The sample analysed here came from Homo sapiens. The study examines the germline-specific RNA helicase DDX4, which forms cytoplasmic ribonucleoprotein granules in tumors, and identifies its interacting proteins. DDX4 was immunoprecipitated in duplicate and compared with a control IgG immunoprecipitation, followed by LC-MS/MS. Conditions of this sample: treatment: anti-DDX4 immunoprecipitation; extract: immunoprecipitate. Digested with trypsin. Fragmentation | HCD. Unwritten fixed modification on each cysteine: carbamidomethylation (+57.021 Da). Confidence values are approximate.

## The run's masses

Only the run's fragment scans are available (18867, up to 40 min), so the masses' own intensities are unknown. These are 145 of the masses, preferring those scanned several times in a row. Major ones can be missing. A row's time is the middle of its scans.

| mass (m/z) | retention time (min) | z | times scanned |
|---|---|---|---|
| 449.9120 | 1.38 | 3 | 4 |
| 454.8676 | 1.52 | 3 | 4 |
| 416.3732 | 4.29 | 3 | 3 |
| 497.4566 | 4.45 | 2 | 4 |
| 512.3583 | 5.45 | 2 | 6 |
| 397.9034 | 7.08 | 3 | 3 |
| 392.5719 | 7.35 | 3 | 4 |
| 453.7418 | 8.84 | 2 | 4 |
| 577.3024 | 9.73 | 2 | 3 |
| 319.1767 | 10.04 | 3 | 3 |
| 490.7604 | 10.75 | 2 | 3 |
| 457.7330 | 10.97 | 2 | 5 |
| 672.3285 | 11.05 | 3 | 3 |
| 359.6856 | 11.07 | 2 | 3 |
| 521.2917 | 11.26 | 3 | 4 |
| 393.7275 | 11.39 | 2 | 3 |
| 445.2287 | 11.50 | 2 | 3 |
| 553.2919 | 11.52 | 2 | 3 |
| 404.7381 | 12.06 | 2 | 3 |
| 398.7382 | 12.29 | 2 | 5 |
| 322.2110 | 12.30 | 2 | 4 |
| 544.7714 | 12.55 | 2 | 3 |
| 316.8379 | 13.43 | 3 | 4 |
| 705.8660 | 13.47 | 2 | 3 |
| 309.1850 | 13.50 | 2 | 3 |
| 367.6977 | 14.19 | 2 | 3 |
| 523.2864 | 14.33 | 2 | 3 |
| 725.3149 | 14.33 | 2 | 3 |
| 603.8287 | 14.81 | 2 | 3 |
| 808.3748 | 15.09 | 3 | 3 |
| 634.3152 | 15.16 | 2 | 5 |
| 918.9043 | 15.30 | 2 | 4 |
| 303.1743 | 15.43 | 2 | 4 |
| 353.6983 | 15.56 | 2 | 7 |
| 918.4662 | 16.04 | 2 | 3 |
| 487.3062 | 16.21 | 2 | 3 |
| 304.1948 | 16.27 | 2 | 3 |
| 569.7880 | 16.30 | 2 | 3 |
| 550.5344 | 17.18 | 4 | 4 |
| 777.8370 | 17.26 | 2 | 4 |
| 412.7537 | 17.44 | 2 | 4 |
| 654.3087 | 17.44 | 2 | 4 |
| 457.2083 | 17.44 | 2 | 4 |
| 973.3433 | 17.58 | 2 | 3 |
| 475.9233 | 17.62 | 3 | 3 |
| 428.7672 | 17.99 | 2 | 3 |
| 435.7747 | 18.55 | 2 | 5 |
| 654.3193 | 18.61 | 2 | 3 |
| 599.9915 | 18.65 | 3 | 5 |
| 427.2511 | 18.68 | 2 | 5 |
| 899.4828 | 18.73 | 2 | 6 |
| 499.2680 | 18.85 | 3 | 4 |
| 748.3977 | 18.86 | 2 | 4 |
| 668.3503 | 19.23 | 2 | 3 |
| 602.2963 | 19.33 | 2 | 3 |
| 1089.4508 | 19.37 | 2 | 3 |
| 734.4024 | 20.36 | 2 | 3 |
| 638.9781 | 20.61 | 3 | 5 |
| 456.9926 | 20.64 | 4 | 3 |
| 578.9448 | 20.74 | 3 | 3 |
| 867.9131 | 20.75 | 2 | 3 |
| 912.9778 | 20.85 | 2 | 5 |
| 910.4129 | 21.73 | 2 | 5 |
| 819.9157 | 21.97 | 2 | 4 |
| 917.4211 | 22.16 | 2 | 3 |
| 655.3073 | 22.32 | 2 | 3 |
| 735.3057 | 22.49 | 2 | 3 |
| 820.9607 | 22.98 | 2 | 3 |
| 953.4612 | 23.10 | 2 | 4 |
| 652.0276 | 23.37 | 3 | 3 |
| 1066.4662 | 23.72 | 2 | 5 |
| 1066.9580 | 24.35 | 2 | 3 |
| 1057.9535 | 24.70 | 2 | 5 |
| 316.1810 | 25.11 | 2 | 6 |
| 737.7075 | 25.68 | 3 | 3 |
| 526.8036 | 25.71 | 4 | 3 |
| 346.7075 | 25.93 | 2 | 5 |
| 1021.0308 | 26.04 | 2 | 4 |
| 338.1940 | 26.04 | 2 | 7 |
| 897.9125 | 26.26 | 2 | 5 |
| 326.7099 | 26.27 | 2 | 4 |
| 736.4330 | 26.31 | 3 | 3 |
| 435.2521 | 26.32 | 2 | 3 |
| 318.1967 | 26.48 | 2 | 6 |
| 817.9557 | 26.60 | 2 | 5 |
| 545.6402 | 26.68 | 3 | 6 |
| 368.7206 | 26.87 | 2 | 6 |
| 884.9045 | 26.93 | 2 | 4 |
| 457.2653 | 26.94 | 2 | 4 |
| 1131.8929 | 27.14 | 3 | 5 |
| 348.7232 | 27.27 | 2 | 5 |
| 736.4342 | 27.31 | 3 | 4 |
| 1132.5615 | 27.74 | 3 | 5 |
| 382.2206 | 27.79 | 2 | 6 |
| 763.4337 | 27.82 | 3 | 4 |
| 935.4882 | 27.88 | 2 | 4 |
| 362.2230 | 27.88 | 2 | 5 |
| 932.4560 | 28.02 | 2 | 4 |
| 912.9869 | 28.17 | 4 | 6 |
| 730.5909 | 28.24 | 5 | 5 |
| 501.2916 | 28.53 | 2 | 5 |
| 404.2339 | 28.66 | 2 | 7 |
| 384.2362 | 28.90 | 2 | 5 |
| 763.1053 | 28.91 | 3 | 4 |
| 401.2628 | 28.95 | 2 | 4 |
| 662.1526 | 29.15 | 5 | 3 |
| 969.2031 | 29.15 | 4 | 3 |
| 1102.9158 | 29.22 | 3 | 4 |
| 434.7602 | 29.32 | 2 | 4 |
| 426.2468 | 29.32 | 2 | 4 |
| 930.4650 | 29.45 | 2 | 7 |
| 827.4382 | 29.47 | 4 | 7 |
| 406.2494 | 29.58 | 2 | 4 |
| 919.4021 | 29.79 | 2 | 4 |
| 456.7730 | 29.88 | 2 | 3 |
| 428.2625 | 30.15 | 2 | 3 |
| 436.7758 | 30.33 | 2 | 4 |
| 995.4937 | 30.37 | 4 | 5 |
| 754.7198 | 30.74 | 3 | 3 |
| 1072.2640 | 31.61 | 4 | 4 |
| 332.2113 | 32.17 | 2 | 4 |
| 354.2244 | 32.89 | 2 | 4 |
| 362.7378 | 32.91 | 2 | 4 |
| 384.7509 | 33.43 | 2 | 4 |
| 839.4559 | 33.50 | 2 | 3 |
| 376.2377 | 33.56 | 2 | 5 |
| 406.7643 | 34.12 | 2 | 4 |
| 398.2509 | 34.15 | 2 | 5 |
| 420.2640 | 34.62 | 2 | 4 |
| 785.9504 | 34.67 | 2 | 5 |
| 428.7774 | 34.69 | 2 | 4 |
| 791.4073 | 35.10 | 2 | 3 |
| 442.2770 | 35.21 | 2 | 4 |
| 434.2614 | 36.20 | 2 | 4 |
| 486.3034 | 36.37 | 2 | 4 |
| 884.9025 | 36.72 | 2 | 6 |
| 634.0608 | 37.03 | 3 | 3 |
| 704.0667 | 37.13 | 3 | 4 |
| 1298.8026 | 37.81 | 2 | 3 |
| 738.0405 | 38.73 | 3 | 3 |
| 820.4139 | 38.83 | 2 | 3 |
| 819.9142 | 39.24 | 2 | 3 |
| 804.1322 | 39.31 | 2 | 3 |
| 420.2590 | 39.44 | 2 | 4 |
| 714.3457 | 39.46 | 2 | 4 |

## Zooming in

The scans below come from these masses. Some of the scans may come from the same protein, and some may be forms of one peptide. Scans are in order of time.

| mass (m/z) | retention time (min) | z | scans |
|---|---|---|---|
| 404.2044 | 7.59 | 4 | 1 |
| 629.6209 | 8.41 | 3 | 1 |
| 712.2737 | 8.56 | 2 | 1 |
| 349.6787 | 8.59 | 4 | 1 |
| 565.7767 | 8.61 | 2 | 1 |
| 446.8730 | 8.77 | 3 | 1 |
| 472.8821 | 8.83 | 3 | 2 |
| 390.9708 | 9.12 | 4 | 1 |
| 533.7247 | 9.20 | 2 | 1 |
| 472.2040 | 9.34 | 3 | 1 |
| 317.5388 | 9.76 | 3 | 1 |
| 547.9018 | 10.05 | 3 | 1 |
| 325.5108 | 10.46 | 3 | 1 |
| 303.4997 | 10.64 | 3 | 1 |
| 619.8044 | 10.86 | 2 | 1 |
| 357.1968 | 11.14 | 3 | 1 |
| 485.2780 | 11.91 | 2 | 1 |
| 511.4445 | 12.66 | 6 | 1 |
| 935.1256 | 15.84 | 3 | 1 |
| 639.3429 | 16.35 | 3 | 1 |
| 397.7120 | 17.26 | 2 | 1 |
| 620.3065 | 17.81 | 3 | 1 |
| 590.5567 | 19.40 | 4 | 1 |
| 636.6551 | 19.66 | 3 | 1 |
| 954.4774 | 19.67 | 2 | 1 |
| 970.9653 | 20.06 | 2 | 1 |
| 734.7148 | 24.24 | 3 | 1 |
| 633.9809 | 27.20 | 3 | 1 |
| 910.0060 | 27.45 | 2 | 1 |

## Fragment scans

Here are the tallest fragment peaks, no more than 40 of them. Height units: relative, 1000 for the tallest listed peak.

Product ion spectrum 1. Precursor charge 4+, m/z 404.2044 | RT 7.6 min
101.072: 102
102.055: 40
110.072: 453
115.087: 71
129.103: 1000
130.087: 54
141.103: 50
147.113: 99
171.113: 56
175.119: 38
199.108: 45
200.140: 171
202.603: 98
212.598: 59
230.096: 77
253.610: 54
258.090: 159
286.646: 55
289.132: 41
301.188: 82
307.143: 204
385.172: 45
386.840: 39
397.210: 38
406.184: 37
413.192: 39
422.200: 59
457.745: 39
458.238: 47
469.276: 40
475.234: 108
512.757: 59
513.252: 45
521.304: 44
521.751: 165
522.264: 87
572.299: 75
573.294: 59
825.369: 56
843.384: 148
Suggested sequence: AKPTGSGKEEGPAPCK (probable)
From: Ribosomal oxygenase 2 (RIOX2, Q8IUF8)
Fragment annotation:
ion	m/z
y1	147.113
y2	307.143
y3^2+	202.603
y4	475.234
y5^2+	286.646
b2	200.140
y1-H2O	129.103
y1-NH3	130.087
y2-H2O	289.132
b11-H2O^2+	512.757
b11-NH3^2+	513.252
Imm-E	102.055

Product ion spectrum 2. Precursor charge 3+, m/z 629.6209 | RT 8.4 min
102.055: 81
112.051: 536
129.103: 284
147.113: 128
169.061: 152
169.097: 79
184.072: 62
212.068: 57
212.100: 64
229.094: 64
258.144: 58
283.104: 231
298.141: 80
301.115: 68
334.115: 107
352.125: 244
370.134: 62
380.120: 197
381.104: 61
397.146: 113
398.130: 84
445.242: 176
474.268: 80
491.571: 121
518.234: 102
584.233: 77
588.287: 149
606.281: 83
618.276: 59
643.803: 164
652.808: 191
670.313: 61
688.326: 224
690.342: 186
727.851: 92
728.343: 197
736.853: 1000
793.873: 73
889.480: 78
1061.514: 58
Suggested sequence: EGNNPAENGDAKTDQAQK (confident)
From: Non-histone chromosomal protein HMG-17 (HMGN2, P05204)
Fragment annotation:
ion	m/z
y1	147.113
y4	474.268
y6	690.342
y8	889.480
y8^2+	445.242
y10	1061.514
y11^2+	588.287
y12^2+	652.808
y13^2+	688.326
y14^2+	736.853
y15^2+	793.873
b3	301.115
y1-H2O	129.103
y2-NH3	258.144
y12-H2O^2+	643.803
y14-H2O^2+	727.851
y14-NH3^2+	728.343
b2-H2O	169.061
b3-H2O	283.104
b4-H2O	397.146
b4-NH3	398.130
a1	102.055
internal-PA	169.097
internal-NN	229.094
internal-PAE	298.141
internal-PAENGD	584.233

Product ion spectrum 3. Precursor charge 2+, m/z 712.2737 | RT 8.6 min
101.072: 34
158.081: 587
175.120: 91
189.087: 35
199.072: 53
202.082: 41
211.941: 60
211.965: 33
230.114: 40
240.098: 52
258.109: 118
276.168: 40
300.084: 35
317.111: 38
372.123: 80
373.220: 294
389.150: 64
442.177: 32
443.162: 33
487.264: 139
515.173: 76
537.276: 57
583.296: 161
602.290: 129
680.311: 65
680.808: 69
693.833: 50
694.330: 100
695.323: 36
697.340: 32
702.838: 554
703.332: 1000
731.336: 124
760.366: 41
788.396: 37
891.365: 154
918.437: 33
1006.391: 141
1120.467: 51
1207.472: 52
Suggested sequence: ESSNDCEDNPTR (confident)
From: Probable ATP-dependent RNA helicase DDX4 (DDX4, Q9NQI0)
Fragment annotation:
ion	m/z
y1	175.120
y2	276.168
y3	373.220
y4	487.264
y5	602.290
y6	731.336
y7	891.365
y8	1006.391
y10	1207.472
b2-H2O	199.072
b5-H2O	515.173
a2	189.087
internal-SND	317.111

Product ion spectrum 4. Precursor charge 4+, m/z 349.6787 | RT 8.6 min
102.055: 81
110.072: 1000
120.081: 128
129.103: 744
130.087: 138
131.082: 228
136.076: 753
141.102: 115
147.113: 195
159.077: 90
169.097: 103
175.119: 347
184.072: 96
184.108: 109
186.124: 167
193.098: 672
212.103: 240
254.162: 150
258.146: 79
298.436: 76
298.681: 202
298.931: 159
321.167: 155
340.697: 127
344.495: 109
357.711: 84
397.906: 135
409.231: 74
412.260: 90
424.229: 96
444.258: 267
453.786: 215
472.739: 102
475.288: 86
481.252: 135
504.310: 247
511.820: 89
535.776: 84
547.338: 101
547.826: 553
Suggested sequence: GYNVNDEKAKEK with an M+1 precursor (likely)
From: Brain acid soluble protein 1 (BASP1, P80723), if the peptide is right
Fragment annotation:
ion	m/z
y1	147.113
y4	475.288
y7^2+	424.229
y8^2+	481.252
y8^3+	321.167
y1-H2O	129.103
y1-NH3	130.087
y2-H2O	258.146
y6-H2O^2+	357.711
y8-NH3^2+	472.739
a2	193.098
Imm-E	102.055
Imm-Y	136.076

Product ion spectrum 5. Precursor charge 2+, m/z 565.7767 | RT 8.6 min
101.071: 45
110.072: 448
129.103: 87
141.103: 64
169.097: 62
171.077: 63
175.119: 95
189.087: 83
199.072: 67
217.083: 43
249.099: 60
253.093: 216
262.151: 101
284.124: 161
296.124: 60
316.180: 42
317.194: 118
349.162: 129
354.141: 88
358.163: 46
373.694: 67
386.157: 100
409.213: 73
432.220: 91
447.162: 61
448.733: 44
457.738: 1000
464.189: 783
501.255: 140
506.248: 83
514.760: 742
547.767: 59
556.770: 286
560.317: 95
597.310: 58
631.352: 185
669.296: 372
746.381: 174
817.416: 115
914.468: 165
Suggested sequence: ESPADAKDAAR (confident)
From: RNA-binding motif protein, X chromosome (RBMX, P38159) (or a close relative)
Fragment annotation:
ion	m/z
y1	175.119
y3	317.194
y4	432.220
y5	560.317
y6	631.352
y6^2+	316.180
y7	746.381
y7^2+	373.694
y8	817.416
y8^2+	409.213
y9	914.468
y9^2+	457.738
y10^2+	501.255
b2	217.083
y9-H2O^2+	448.733
b2-H2O	199.072
b3-H2O	296.124
a2	189.087
precursor-H2O^2+	556.770
internal-PA-CO	141.103
internal-PA	169.097
internal-PAD	284.124

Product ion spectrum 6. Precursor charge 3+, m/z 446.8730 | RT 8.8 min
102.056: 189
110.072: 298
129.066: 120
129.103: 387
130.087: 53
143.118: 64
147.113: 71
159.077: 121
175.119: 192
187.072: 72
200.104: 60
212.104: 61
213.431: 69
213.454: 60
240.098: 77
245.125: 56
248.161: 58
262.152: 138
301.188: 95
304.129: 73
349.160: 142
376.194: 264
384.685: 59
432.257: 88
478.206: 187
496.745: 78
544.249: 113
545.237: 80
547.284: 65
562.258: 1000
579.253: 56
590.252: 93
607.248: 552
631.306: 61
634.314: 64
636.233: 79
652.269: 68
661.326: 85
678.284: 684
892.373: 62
Suggested sequence: no reliable match

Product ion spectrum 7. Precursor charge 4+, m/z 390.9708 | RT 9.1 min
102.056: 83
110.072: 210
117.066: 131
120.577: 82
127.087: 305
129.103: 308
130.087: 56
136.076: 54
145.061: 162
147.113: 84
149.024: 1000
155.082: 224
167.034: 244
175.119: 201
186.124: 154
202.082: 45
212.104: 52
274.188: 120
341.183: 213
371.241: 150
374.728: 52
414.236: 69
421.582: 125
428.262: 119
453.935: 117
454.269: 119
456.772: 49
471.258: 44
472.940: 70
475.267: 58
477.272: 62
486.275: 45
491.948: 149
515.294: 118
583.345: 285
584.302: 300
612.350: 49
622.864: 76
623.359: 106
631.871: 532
Suggested sequence: SGGPPPKR[+14.0157]SAPSGPVR (possible); SGGPPPK[+14.0157]RSAPSGPVR (unlikely)
Too few site-determining ions to place the modification firmly.
From: RNA-binding motif protein, X chromosome (RBMX, P38159)
Fragment annotation (top candidate):
ion	m/z
y1	175.119
y2	274.188
y3	371.241
y3^2+	186.124
y4	428.262
y5	515.294
y6	612.350
y11^2+	583.345
y12^2+	631.871
y12^3+	421.582
y13^3+	453.935
y14^3+	472.940
y15^3+	491.948
b2	145.061
b3	202.082
b10^2+	475.267
y12-H2O^2+	622.864
y12-NH3^2+	623.359
a2	117.066
internal-GP-CO	127.087
internal-GP	155.082
internal-GGP	212.104
internal-SGPV	341.183
y13^3+ 13C	454.269

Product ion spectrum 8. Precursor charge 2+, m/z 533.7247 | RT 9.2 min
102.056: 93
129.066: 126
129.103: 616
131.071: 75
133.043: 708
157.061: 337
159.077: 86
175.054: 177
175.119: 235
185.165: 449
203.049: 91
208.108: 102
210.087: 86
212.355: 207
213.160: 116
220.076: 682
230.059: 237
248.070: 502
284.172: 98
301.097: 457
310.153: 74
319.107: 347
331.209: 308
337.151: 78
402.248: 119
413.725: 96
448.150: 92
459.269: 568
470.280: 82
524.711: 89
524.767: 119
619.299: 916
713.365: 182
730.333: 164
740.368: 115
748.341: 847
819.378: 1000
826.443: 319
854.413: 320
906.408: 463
Suggested sequence: CSAECGAGVR (confident)
From: Thrombospondin type-1 domain-containing protein 4 (THSD4, Q6ZMP0)
Fragment annotation:
ion	m/z
y1	175.119
y3	331.209
y4	402.248
y5	459.269
y6	619.299
y6^2+	310.153
y7	748.341
y8	819.378
y9	906.408
b2	248.070
b3	319.107
b4	448.150
y7-H2O	730.333
b2-H2O	230.059
b3-H2O	301.097
a1	133.043
a2	220.076
internal-GA	129.066
internal-SA	159.077
Imm-E	102.056

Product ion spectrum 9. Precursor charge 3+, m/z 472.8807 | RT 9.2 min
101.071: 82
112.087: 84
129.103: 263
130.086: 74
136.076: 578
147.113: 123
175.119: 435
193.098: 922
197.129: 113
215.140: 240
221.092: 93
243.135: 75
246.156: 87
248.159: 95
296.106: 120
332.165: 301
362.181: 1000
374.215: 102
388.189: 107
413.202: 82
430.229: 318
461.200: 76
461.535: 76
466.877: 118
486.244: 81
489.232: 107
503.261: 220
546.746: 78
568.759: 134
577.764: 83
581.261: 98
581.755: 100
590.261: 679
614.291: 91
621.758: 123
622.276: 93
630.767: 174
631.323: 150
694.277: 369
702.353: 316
Suggested sequence: GYSDRDGYGRDR (probable)
From: RNA-binding motif protein, X chromosome (RBMX, P38159)
Fragment annotation:
ion	m/z
y1	175.119
y4	503.261
y6^2+	362.181
b2	221.092
b6	694.277
b11^2+	621.758
y4-NH3	486.244
y4-H2O^2+	243.135
y8-NH3^2+	489.232
y9-NH3^2+	546.746
y10-NH3^2+	590.261
a2	193.098
precursor-H2O^3+	466.877
Imm-R-NH3	112.087
Imm-Y	136.076

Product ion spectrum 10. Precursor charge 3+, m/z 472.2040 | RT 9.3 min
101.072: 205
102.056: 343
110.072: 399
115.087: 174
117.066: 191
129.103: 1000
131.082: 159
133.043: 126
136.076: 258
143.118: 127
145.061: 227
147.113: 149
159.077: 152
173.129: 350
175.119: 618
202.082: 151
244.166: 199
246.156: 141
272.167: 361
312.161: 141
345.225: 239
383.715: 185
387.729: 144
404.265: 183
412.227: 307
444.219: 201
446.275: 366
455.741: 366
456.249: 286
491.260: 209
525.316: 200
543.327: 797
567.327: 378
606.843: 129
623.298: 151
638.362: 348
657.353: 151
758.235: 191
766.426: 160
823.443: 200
Suggested sequence: GCDHCQNPTAVR (probable)
From: ATP-dependent DNA helicase Q5 (RECQL5, O94762)
Fragment annotation:
ion	m/z
y1	175.119
y3	345.225
y4	446.275
y5	543.327
y5^2+	272.167
b6	758.235
y5-H2O	525.316
Imm-Q	101.072
Imm-H	110.072
Imm-C(cam)	133.043

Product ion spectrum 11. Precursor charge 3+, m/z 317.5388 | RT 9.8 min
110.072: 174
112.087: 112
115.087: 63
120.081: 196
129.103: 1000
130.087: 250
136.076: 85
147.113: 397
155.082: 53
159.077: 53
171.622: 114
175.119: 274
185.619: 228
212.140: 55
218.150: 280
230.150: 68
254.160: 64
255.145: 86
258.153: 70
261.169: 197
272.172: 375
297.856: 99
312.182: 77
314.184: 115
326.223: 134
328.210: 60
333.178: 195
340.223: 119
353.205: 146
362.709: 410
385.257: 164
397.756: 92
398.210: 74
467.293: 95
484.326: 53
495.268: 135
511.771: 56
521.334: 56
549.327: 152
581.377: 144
Suggested sequence: GRRPVLPR (confident)
From: Ribosomal RNA-processing protein 7 homolog A (RRP7A, Q9Y3A4) (or a close relative)
Fragment annotation:
ion	m/z
y1	175.119
y2	272.172
y3	385.257
y4	484.326
y5	581.377
b3^2+	185.619
b6^2+	340.223
y2-H2O	254.160
y2-NH3	255.145
y4-NH3	467.293
b3-NH3	353.205
b5-NH3	549.327
Imm-R-NH3	112.087

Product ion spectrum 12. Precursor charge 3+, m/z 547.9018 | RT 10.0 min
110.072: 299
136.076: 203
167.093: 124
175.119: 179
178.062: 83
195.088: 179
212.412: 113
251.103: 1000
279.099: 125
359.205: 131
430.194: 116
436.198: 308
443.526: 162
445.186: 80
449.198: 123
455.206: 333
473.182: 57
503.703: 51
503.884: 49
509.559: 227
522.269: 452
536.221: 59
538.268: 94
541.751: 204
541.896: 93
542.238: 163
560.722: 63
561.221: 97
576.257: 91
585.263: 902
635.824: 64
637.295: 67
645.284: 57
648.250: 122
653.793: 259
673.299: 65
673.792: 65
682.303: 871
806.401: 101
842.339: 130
Suggested sequence: DYGHSSSRDDYPSR (confident)
From: RNA-binding motif protein, X chromosome (RBMX, P38159) (or a close relative)
Fragment annotation:
ion	m/z
y1	175.119
y3	359.205
y4	522.269
y5	637.295
y9^2+	541.751
y10^2+	585.263
y11^2+	653.793
y11^3+	436.198
y12^2+	682.303
y12^3+	455.206
y13^3+	509.559
b2	279.099
b4	473.182
b10^2+	560.722
y10-H2O^2+	576.257
y11-NH3^2+	645.284
y12-H2O^2+	673.299
y12-NH3^2+	673.792
a2	251.103
a4	445.186
precursor-H2O^3+	541.896
internal-GH-CO	167.093
internal-GH	195.088
Imm-H	110.072
Imm-Y	136.076

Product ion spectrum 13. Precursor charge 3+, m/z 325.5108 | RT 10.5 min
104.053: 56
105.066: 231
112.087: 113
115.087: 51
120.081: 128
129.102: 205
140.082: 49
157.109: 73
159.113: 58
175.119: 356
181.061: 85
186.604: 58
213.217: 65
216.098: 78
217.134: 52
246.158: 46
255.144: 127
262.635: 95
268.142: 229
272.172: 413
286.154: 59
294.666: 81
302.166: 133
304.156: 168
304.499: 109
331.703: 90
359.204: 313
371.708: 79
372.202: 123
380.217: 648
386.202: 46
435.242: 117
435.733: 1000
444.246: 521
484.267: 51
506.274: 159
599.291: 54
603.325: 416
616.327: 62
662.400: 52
Suggested sequence: SQRPFSPR (confident)
From: Leucine zipper protein 1 (LUZP1, Q86V48)
Fragment annotation:
ion	m/z
y1	175.119
y2	272.172
y3	359.204
y4	506.274
y5	603.325
y5^2+	302.166
y6^2+	380.217
y7^2+	444.246
b2	216.098
b3	372.202
b3^2+	186.604
b5	616.327
y1-H2O	157.109
y2-NH3	255.144
y6-NH3^2+	371.708
y7-H2O^2+	435.242
y7-NH3^2+	435.733
b5-NH3	599.291
Imm-R-NH3	112.087
Imm-F	120.081

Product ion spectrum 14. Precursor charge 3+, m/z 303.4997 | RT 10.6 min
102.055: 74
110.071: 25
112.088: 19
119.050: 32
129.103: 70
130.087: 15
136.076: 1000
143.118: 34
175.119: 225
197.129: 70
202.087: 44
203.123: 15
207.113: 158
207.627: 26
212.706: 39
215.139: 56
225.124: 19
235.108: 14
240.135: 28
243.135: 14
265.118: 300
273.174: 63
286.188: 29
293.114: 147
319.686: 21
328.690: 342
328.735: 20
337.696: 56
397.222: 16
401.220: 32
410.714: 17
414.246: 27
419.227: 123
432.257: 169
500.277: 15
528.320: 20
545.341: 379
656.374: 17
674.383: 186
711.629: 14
Suggested sequence: AYELEKR (confident)
From: FMR1-interacting protein NUFIP2 (NUFIP2, Q7Z417) (or a close relative)
Fragment annotation:
ion	m/z
y1	175.119
y3	432.257
y4	545.341
y4^2+	273.174
y5	674.383
y5^2+	337.696
y6^2+	419.227
b2	235.108
y2-NH3	286.188
y3-H2O	414.246
y3-H2O^2+	207.627
y5-H2O	656.374
y5-H2O^2+	328.690
y6-NH3^2+	410.714
a2	207.113
internal-EL-CO	215.139
internal-EL-H2O	225.124
internal-EL	243.135
internal-YE-CO	265.118
internal-YE	293.114
Imm-E	102.055
Imm-R-NH3	112.088
Imm-Y	136.076

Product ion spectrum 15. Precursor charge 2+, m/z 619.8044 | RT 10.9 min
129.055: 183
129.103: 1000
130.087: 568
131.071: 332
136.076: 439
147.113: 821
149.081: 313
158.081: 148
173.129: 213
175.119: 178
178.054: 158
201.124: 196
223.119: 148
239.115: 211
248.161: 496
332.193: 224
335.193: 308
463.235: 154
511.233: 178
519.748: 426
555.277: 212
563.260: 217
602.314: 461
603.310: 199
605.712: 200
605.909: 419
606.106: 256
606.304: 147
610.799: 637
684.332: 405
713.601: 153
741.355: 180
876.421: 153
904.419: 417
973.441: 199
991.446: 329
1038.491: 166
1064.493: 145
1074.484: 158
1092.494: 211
Suggested sequence: LSPRDDGYSTK (confident)
From: RNA-binding motif protein, X chromosome (RBMX, P38159) (or a close relative)
Fragment annotation:
ion	m/z
y1	147.113
y2	248.161
y3	335.193
y5	555.277
y9	1038.491
y9^2+	519.748
y10^2+	563.260
b2	201.124
b6	684.332
b7	741.355
b8	904.419
b9	991.446
b10	1092.494
y1-H2O	129.103
y1-NH3	130.087
y9-NH3^2+	511.233
b9-H2O	973.441
b10-H2O	1074.484
a2	173.129
a8	876.421
precursor-H2O^2+	610.799
Imm-Y	136.076

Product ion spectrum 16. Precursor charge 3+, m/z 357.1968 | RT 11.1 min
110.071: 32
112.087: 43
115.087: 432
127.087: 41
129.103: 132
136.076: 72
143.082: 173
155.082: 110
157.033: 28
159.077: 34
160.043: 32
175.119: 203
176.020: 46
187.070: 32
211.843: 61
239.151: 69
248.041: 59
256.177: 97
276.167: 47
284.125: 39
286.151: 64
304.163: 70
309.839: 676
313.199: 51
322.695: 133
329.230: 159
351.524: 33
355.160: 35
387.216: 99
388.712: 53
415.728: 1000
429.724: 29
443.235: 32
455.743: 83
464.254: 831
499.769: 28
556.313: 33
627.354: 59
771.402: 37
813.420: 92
Suggested sequence: AAPGEALRER (confident)
From: Leucine zipper protein 1 (LUZP1, Q86V48)
Fragment annotation:
ion	m/z
y1	175.119
y2	304.163
y5^2+	322.695
y6^2+	387.216
y7^2+	415.728
y8^2+	464.254
y8^3+	309.839
y9^2+	499.769
b2	143.082
y2-H2O	286.151
y3-NH3	443.235
y4-NH3	556.313
y5-NH3	627.354
y7-NH3	813.420
y8-NH3^2+	455.743
a2	115.087
precursor-NH3^3+	351.524
internal-PG-CO	127.087
internal-PG	155.082
internal-GE-CO	159.077
internal-GE	187.070
internal-PGE	284.125
internal-APGE	355.160
Imm-R-NH3	112.087

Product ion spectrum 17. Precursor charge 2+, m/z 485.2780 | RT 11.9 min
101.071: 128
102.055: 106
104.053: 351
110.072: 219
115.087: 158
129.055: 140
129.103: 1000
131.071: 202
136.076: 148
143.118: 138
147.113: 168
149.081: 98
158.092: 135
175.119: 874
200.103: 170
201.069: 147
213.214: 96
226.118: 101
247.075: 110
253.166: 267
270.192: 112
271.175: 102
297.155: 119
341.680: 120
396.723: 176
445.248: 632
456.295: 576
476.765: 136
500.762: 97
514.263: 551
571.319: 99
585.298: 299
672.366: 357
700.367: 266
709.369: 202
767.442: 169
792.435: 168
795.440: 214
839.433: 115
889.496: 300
Suggested sequence: LREDAPLR (confident)
From: LEM domain-containing protein 2 (LEMD2, Q8NC56)
Fragment annotation:
ion	m/z
y1	175.119
y4	456.295
y5	571.319
y6	700.367
b2	270.192
b4	514.263
b5	585.298
b6^2+	341.680
b7	795.440
y1-NH3	158.092
y2-NH3	271.175
y7-NH3	839.433
b2-NH3	253.166
a7	767.442
precursor-NH3^2+	476.765
Imm-E	102.055

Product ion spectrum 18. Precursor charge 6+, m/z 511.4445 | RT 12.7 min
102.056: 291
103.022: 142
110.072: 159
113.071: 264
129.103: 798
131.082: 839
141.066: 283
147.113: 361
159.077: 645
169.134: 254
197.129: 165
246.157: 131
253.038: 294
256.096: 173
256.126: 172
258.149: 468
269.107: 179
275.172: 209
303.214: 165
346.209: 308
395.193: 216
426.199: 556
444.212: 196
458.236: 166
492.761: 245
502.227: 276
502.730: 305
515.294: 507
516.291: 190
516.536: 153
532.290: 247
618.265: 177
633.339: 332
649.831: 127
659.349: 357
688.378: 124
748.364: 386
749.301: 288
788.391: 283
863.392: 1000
Suggested sequence: EAKDPTQKPSPHPVKPLSAAPVEGSPDRK (probable)
From: Rab11 family-interacting protein 5 (RAB11FIP5, Q9BXF6)
Fragment annotation:
ion	m/z
y1	147.113
y2	303.214
y4	515.294
y4^2+	258.149
y6	659.349
y7	788.391
y9^2+	492.761
b4	444.212
y1-H2O	129.103
b4-H2O	426.199
b12-H2O^2+	649.831
a1	102.056
Imm-H	110.072

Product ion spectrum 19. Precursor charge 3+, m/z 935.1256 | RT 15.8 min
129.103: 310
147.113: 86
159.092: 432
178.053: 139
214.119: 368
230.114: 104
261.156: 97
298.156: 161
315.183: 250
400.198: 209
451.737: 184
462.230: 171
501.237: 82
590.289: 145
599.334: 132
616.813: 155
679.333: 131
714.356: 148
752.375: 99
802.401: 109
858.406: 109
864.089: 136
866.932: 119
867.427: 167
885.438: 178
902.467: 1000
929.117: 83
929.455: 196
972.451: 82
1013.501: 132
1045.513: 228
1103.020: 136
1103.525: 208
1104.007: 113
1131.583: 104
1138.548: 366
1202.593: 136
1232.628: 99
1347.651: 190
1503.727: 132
Suggested sequence: VNWKADGNSVTQGVDTTQPSKQSNNK (confident)
Fragment annotation:
ion	m/z
y1	147.113
y2	261.156
y4	462.230
y5	590.289
y8	902.467
y8^2+	451.737
y10	1131.583
y11	1232.628
y11^2+	616.813
y12	1347.651
y14	1503.727
y14^2+	752.375
y16^2+	866.932
y20^2+	1045.513
y21^2+	1103.020
y22^2+	1138.548
y23^2+	1202.593
y24^3+	864.089
b2	214.119
b3	400.198
b5	599.334
b6	714.356
b8	885.438
b9	972.451
b13^2+	679.333
y1-H2O	129.103
y9-NH3	1013.501
y16-NH3^2+	858.406
b8-H2O	867.427
precursor-H2O^3+	929.117
precursor-NH3^3+	929.455
internal-TQ	230.114
internal-WK	315.183
Imm-W	159.092
y21^2+ 13C	1103.525

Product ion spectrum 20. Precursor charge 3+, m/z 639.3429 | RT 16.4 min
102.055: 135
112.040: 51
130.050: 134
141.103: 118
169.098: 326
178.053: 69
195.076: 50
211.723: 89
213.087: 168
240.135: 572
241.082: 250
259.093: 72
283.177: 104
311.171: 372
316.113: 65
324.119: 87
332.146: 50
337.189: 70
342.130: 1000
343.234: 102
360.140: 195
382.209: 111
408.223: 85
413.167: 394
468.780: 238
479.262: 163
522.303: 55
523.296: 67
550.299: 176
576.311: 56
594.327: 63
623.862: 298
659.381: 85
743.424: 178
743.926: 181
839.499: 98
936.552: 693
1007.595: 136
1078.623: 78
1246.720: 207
Suggested sequence: [+42.0106]-SETAPAAPAAAPPAEKAPVK (confident)
From: Histone H1.2 (H1-2, P16403)
Fragment annotation:
ion	m/z
y3	343.234
y8	839.499
y9	936.552
y9^2+	468.780
y10	1007.595
y11	1078.623
y13	1246.720
y13^2+	623.862
y14^2+	659.381
y16^2+	743.424
b1	130.050
b2	259.093
b3	360.140
b2-H2O	241.082
b3-H2O	342.130
b4-H2O	413.167
a1	102.055
a3	332.146
internal-AP-CO	141.103
internal-AP	169.098
internal-APA	240.135
internal-APAA	311.171
internal-PAAP	337.189
internal-PAAPA	408.223
internal-PAAPAA	479.262
internal-PPAEKA	594.327
y16^2+ 13C	743.926

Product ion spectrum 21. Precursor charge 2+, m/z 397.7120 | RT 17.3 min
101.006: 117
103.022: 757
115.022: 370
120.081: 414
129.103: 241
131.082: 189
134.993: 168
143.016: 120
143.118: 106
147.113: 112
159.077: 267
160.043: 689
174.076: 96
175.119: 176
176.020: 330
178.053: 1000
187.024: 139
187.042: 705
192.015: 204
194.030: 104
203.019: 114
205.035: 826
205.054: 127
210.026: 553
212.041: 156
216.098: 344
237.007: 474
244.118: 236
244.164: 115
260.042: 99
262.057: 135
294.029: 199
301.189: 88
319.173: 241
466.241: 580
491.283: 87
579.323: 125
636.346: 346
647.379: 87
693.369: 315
Suggested sequence: TGGLFGSR (confident)
From: Probable ATP-dependent RNA helicase DDX4 (DDX4, Q9NQI0)
Fragment annotation:
ion	m/z
y1	175.119
y3	319.173
y4	466.241
y5	579.323
y6	636.346
y7	693.369
b2	159.077
b3	216.098
a2	131.082
Imm-F	120.081

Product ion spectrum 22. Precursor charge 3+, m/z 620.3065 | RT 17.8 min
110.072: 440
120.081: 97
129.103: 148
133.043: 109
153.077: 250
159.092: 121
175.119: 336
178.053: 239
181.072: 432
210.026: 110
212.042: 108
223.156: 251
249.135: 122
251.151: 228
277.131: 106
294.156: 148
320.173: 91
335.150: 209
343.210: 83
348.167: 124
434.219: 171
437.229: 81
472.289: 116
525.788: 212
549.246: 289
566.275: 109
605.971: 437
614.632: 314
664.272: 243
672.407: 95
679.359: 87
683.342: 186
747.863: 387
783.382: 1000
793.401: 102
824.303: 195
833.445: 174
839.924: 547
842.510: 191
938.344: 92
Suggested sequence: [+43.0058]-HIAEEADRKYEEVAR (unlikely)
From: Isoform 2 of Tropomyosin alpha-3 chain (TPM3, P06753-2) (or a close relative), if the peptide is right
Fragment annotation:
ion	m/z
y1	175.119
y8^2+	525.788
y11^2+	683.342
y12^2+	747.863
y13^2+	783.382
y14^2+	839.924
b1	181.072
b2	294.156
a1	153.077
precursor-NH3^3+	614.632
Imm-H	110.072

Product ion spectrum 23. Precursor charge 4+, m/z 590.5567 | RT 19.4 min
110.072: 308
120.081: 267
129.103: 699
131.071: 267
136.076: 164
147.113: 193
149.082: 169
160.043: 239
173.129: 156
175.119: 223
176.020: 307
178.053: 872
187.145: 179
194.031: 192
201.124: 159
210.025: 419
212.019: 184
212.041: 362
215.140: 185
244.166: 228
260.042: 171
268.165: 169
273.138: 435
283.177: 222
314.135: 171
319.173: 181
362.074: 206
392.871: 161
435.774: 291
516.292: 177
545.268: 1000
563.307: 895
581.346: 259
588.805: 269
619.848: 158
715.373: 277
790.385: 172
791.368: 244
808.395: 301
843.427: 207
Suggested sequence: QLHNSLDPSELPGKQGLPESGR (probable)
From: Leucine zipper protein 1 (LUZP1, Q86V48)
Fragment annotation:
ion	m/z
y1	175.119
y3	319.173
y5	545.268
y5^2+	273.138
y7	715.373
y8	843.427
y11^2+	563.307
y12^2+	619.848
b7	808.395
b7-H2O	790.385
b7-NH3	791.368
internal-LPG	268.165
internal-PGK	283.177
internal-PSE	314.135
Imm-H	110.072

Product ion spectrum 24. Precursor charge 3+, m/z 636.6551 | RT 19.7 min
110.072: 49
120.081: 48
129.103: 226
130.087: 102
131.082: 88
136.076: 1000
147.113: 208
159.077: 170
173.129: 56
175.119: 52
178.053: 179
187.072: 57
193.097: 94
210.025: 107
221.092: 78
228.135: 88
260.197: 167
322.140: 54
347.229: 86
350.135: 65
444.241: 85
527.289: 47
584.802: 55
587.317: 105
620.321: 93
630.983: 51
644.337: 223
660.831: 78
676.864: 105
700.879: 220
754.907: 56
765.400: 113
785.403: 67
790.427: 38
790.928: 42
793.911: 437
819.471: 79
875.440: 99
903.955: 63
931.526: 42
Suggested sequence: TGYGELNGNAGEREISLK (confident)
From: FMR1-interacting protein NUFIP2 (NUFIP2, Q7Z417)
Fragment annotation:
ion	m/z
y1	147.113
y2	260.197
y3	347.229
y8	931.526
y11^2+	587.317
y12^2+	644.337
y13^2+	700.879
y14^2+	765.400
y15^2+	793.911
y16^2+	875.440
y17^2+	903.955
b2	159.077
b3	322.140
y1-H2O	129.103
y1-NH3	130.087
y15-NH3^2+	785.403
a2	131.082
precursor-NH3^3+	630.983
internal-GE	187.072
internal-GY-CO	193.097
internal-GY	221.092
internal-LN	228.135
internal-YGE	350.135
Imm-Y	136.076

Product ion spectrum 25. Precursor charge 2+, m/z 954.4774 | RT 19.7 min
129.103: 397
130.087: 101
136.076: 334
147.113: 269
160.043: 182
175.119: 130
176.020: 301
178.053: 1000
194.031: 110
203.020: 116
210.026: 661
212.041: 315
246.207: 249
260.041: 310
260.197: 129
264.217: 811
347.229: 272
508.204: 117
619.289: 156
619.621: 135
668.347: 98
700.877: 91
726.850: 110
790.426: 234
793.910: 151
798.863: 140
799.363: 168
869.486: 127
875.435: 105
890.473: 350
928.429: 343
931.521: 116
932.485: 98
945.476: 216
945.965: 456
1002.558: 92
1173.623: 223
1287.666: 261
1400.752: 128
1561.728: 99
Same neutral mass as scan 24, at another charge and at about the same time. Shared peaks include scan 24's y1, y2, y3, y8, y13^2+, y15^2+ and y16^2+.
Suggested sequence: TGYGELNGNAGEREISLK (confident)
From: FMR1-interacting protein NUFIP2 (NUFIP2, Q7Z417)
Fragment annotation:
ion	m/z
y1	147.113
y2	260.197
y3	347.229
y8	931.521
y9	1002.558
y11	1173.623
y12	1287.666
y13	1400.752
y13^2+	700.877
y15^2+	793.910
y16^2+	875.435
b5	508.204
b15	1561.728
y1-H2O	129.103
y1-NH3	130.087
precursor-H2O^2+	945.476
precursor-NH3^2+	945.965
Imm-Y	136.076

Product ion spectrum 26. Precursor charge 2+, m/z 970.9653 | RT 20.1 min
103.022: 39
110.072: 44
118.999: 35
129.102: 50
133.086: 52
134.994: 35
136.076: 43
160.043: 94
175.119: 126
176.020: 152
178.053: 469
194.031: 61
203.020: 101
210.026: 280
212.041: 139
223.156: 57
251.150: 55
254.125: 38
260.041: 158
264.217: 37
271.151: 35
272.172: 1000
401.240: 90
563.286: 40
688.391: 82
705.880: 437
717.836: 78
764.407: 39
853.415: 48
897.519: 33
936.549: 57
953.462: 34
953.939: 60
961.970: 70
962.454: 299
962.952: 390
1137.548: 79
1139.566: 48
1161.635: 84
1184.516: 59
Suggested sequence: NREFALNNENYSLSNR (possible)
From: Leucine zipper protein 1 (LUZP1, Q86V48), if the peptide is right
Fragment annotation:
ion	m/z
y1	175.119
y7	853.415
b2	271.151
b2-NH3	254.125
b12-H2O^2+	717.836
precursor-H2O^2+	961.970
precursor-NH3^2+	962.454
Imm-Y	136.076
precursor-NH3^2+ 13C	962.952

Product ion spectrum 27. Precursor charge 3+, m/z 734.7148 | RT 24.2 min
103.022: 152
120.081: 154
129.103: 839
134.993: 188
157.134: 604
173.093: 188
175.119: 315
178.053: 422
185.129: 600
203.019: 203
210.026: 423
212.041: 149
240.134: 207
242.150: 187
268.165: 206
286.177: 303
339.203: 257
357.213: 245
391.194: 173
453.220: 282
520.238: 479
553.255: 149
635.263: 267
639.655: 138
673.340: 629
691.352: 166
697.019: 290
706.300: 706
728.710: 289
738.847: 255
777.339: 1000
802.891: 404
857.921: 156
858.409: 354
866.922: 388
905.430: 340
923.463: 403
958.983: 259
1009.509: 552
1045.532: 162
Suggested sequence: LATALQKLEEAEKAADESER (confident)
From: Isoform 2 of Tropomyosin alpha-3 chain (TPM3, P06753-2) (or a close relative)
Fragment annotation:
ion	m/z
y1	175.119
y3	391.194
y4	520.238
y5	635.263
y6	706.300
y7	777.339
y8	905.430
y8^2+	453.220
y10^2+	553.255
y13^2+	738.847
y14^2+	802.891
y15^2+	866.922
y16^2+	923.463
y17^2+	958.983
y17^3+	639.655
y18^2+	1009.509
y18^3+	673.340
y19^3+	697.019
b2	185.129
b3	286.177
b4	357.213
y15-H2O^2+	857.921
y15-NH3^2+	858.409
b3-H2O	268.165
b4-H2O	339.203
a2	157.134
precursor-H2O^3+	728.710
internal-AT	173.093
internal-LQ	242.150

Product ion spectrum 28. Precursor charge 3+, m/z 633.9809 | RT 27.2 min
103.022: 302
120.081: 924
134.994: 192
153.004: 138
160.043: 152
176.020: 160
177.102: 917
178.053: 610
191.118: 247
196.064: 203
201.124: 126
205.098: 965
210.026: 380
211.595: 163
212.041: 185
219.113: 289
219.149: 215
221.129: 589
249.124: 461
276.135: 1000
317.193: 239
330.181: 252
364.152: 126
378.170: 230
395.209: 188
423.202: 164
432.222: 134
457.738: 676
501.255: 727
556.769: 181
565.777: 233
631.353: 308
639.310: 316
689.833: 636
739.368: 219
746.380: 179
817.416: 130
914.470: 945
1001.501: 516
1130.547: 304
Relative to scan 5, this peptide measures about 769.38 Da heavier. Shared peaks include that scan's y3, y4, y6, y7, y8, y9, y9^2+ and y10^2+.
Suggested sequence: GFAFVTFESPADAKDAAR (confident)
From: RNA-binding motif protein, X chromosome (RBMX, P38159) (or a close relative)
Fragment annotation:
ion	m/z
y3	317.193
y4	432.222
y6	631.353
y7	746.380
y8	817.416
y9	914.470
y9^2+	457.738
y10	1001.501
y10^2+	501.255
y11	1130.547
y11^2+	565.777
y12^2+	639.310
y13^2+	689.833
y14^2+	739.368
b2	205.098
b3	276.135
b4	423.202
y11-H2O^2+	556.769
a2	177.102
a4	395.209
internal-FA-CO	191.118
internal-VT	201.124
internal-FA	219.113
internal-TF-CO	221.129
internal-TF	249.124
internal-FES	364.152
Imm-F	120.081

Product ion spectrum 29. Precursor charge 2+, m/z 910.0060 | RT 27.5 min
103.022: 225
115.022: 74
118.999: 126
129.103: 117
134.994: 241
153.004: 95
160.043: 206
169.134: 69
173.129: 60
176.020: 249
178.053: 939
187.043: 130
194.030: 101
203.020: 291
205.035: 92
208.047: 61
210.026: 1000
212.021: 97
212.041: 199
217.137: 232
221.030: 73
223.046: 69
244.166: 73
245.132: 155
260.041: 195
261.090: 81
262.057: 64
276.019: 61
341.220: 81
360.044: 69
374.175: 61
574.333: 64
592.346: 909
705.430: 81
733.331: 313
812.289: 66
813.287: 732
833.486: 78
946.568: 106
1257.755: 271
Suggested sequence: IMETSPTLLQIPPGPPK (confident)
From: Rab11 family-interacting protein 5 (RAB11FIP5, Q9BXF6)
Fragment annotation:
ion	m/z
y2	244.166
y3	341.220
y6	592.346
y7	705.430
y8	833.486
y9	946.568
y12	1257.755
b2	245.132
b3	374.175
y1-H2O	129.103
a2	217.137

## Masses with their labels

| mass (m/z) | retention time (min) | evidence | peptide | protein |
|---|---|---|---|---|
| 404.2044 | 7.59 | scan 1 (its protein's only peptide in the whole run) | AKPTGSGKEEGPAPCK | RIOX2 (rests on one peptide) |
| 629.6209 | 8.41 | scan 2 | EGNNPAENGDAKTDQAQK | HMGN2 |
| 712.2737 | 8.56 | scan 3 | ESSNDCEDNPTR | DDX4 |
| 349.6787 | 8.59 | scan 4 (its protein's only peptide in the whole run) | GYNVNDEKAKEK with an M+1 precursor (uncertain) | BASP1, if the peptide is right (rests on one peptide) |
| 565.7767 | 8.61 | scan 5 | ESPADAKDAAR | RBMX (or a close relative) |
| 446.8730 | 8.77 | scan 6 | not assigned | - |
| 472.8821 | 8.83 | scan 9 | GYSDRDGYGRDR | RBMX |
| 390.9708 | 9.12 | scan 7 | SGGPPPKR[+14.0157]SAPSGPVR (site uncertain) | RBMX |
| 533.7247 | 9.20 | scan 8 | CSAECGAGVR | THSD4 |
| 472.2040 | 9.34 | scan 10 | GCDHCQNPTAVR | RECQL5 |
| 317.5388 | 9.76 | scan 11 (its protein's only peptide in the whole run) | GRRPVLPR | RRP7A (or a close relative) (rests on one peptide) |
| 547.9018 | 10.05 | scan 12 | DYGHSSSRDDYPSR | RBMX (or a close relative) |
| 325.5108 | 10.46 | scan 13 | SQRPFSPR | LUZP1 |
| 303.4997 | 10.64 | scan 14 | AYELEKR | NUFIP2 (or a close relative) |
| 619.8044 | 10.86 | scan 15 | LSPRDDGYSTK | RBMX (or a close relative) |
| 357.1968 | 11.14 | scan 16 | AAPGEALRER | LUZP1 |
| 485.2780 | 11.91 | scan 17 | LREDAPLR | LEMD2 |
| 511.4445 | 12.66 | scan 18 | EAKDPTQKPSPHPVKPLSAAPVEGSPDRK | RAB11FIP5 |
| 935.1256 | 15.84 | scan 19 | VNWKADGNSVTQGVDTTQPSKQSNNK | - |
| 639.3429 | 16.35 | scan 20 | [+42.0106]-SETAPAAPAAAPPAEKAPVK | H1-2 |
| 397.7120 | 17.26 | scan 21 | TGGLFGSR | DDX4 |
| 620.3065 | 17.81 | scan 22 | [+43.0058]-HIAEEADRKYEEVAR (only a guess) | TPM3 (or a close relative), if the peptide is right |
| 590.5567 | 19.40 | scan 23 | QLHNSLDPSELPGKQGLPESGR | LUZP1 |
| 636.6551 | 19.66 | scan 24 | TGYGELNGNAGEREISLK | NUFIP2 |
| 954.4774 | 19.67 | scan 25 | TGYGELNGNAGEREISLK | NUFIP2 |
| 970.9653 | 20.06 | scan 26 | NREFALNNENYSLSNR (uncertain) | LUZP1, if the peptide is right |
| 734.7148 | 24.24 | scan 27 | LATALQKLEEAEKAADESER | TPM3 (or a close relative) |
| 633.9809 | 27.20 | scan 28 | GFAFVTFESPADAKDAAR | RBMX (or a close relative) |
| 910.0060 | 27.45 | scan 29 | IMETSPTLLQIPPGPPK | RAB11FIP5 |

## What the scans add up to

- Scans 3 and 21: 2 peptides of Probable ATP-dependent RNA helicase DDX4 (DDX4, Q9NQI0). These scans cover residues 112-123 and 178-185 of its 724 residues.
- Scans 5, 7, 9, 12, 15 and 28: 6 peptides of RNA-binding motif protein, X chromosome (RBMX, P38159). These scans cover residues 50-67, 157-172, 207-217 and 245-270 of its 391 residues. 4 of the peptides could also come from a close relative.
- Scans 13, 16 and 23: 3 peptides of Leucine zipper protein 1 (LUZP1, Q86V48). These scans cover residues 740-747, 808-817 and 1038-1059 of its 1076 residues. Scan 26 may belong here too.
- Scans 14, 24 and 25: 2 peptides of FMR1-interacting protein NUFIP2 (NUFIP2, Q7Z417). These scans cover residues 92-109 and 564-570 of its 695 residues. 1 of the peptides could also come from a close relative.
- Scans 18 and 29: 2 peptides of Rab11 family-interacting protein 5 (RAB11FIP5, Q9BXF6). These scans cover residues 514-542 and 637-653 of its 653 residues.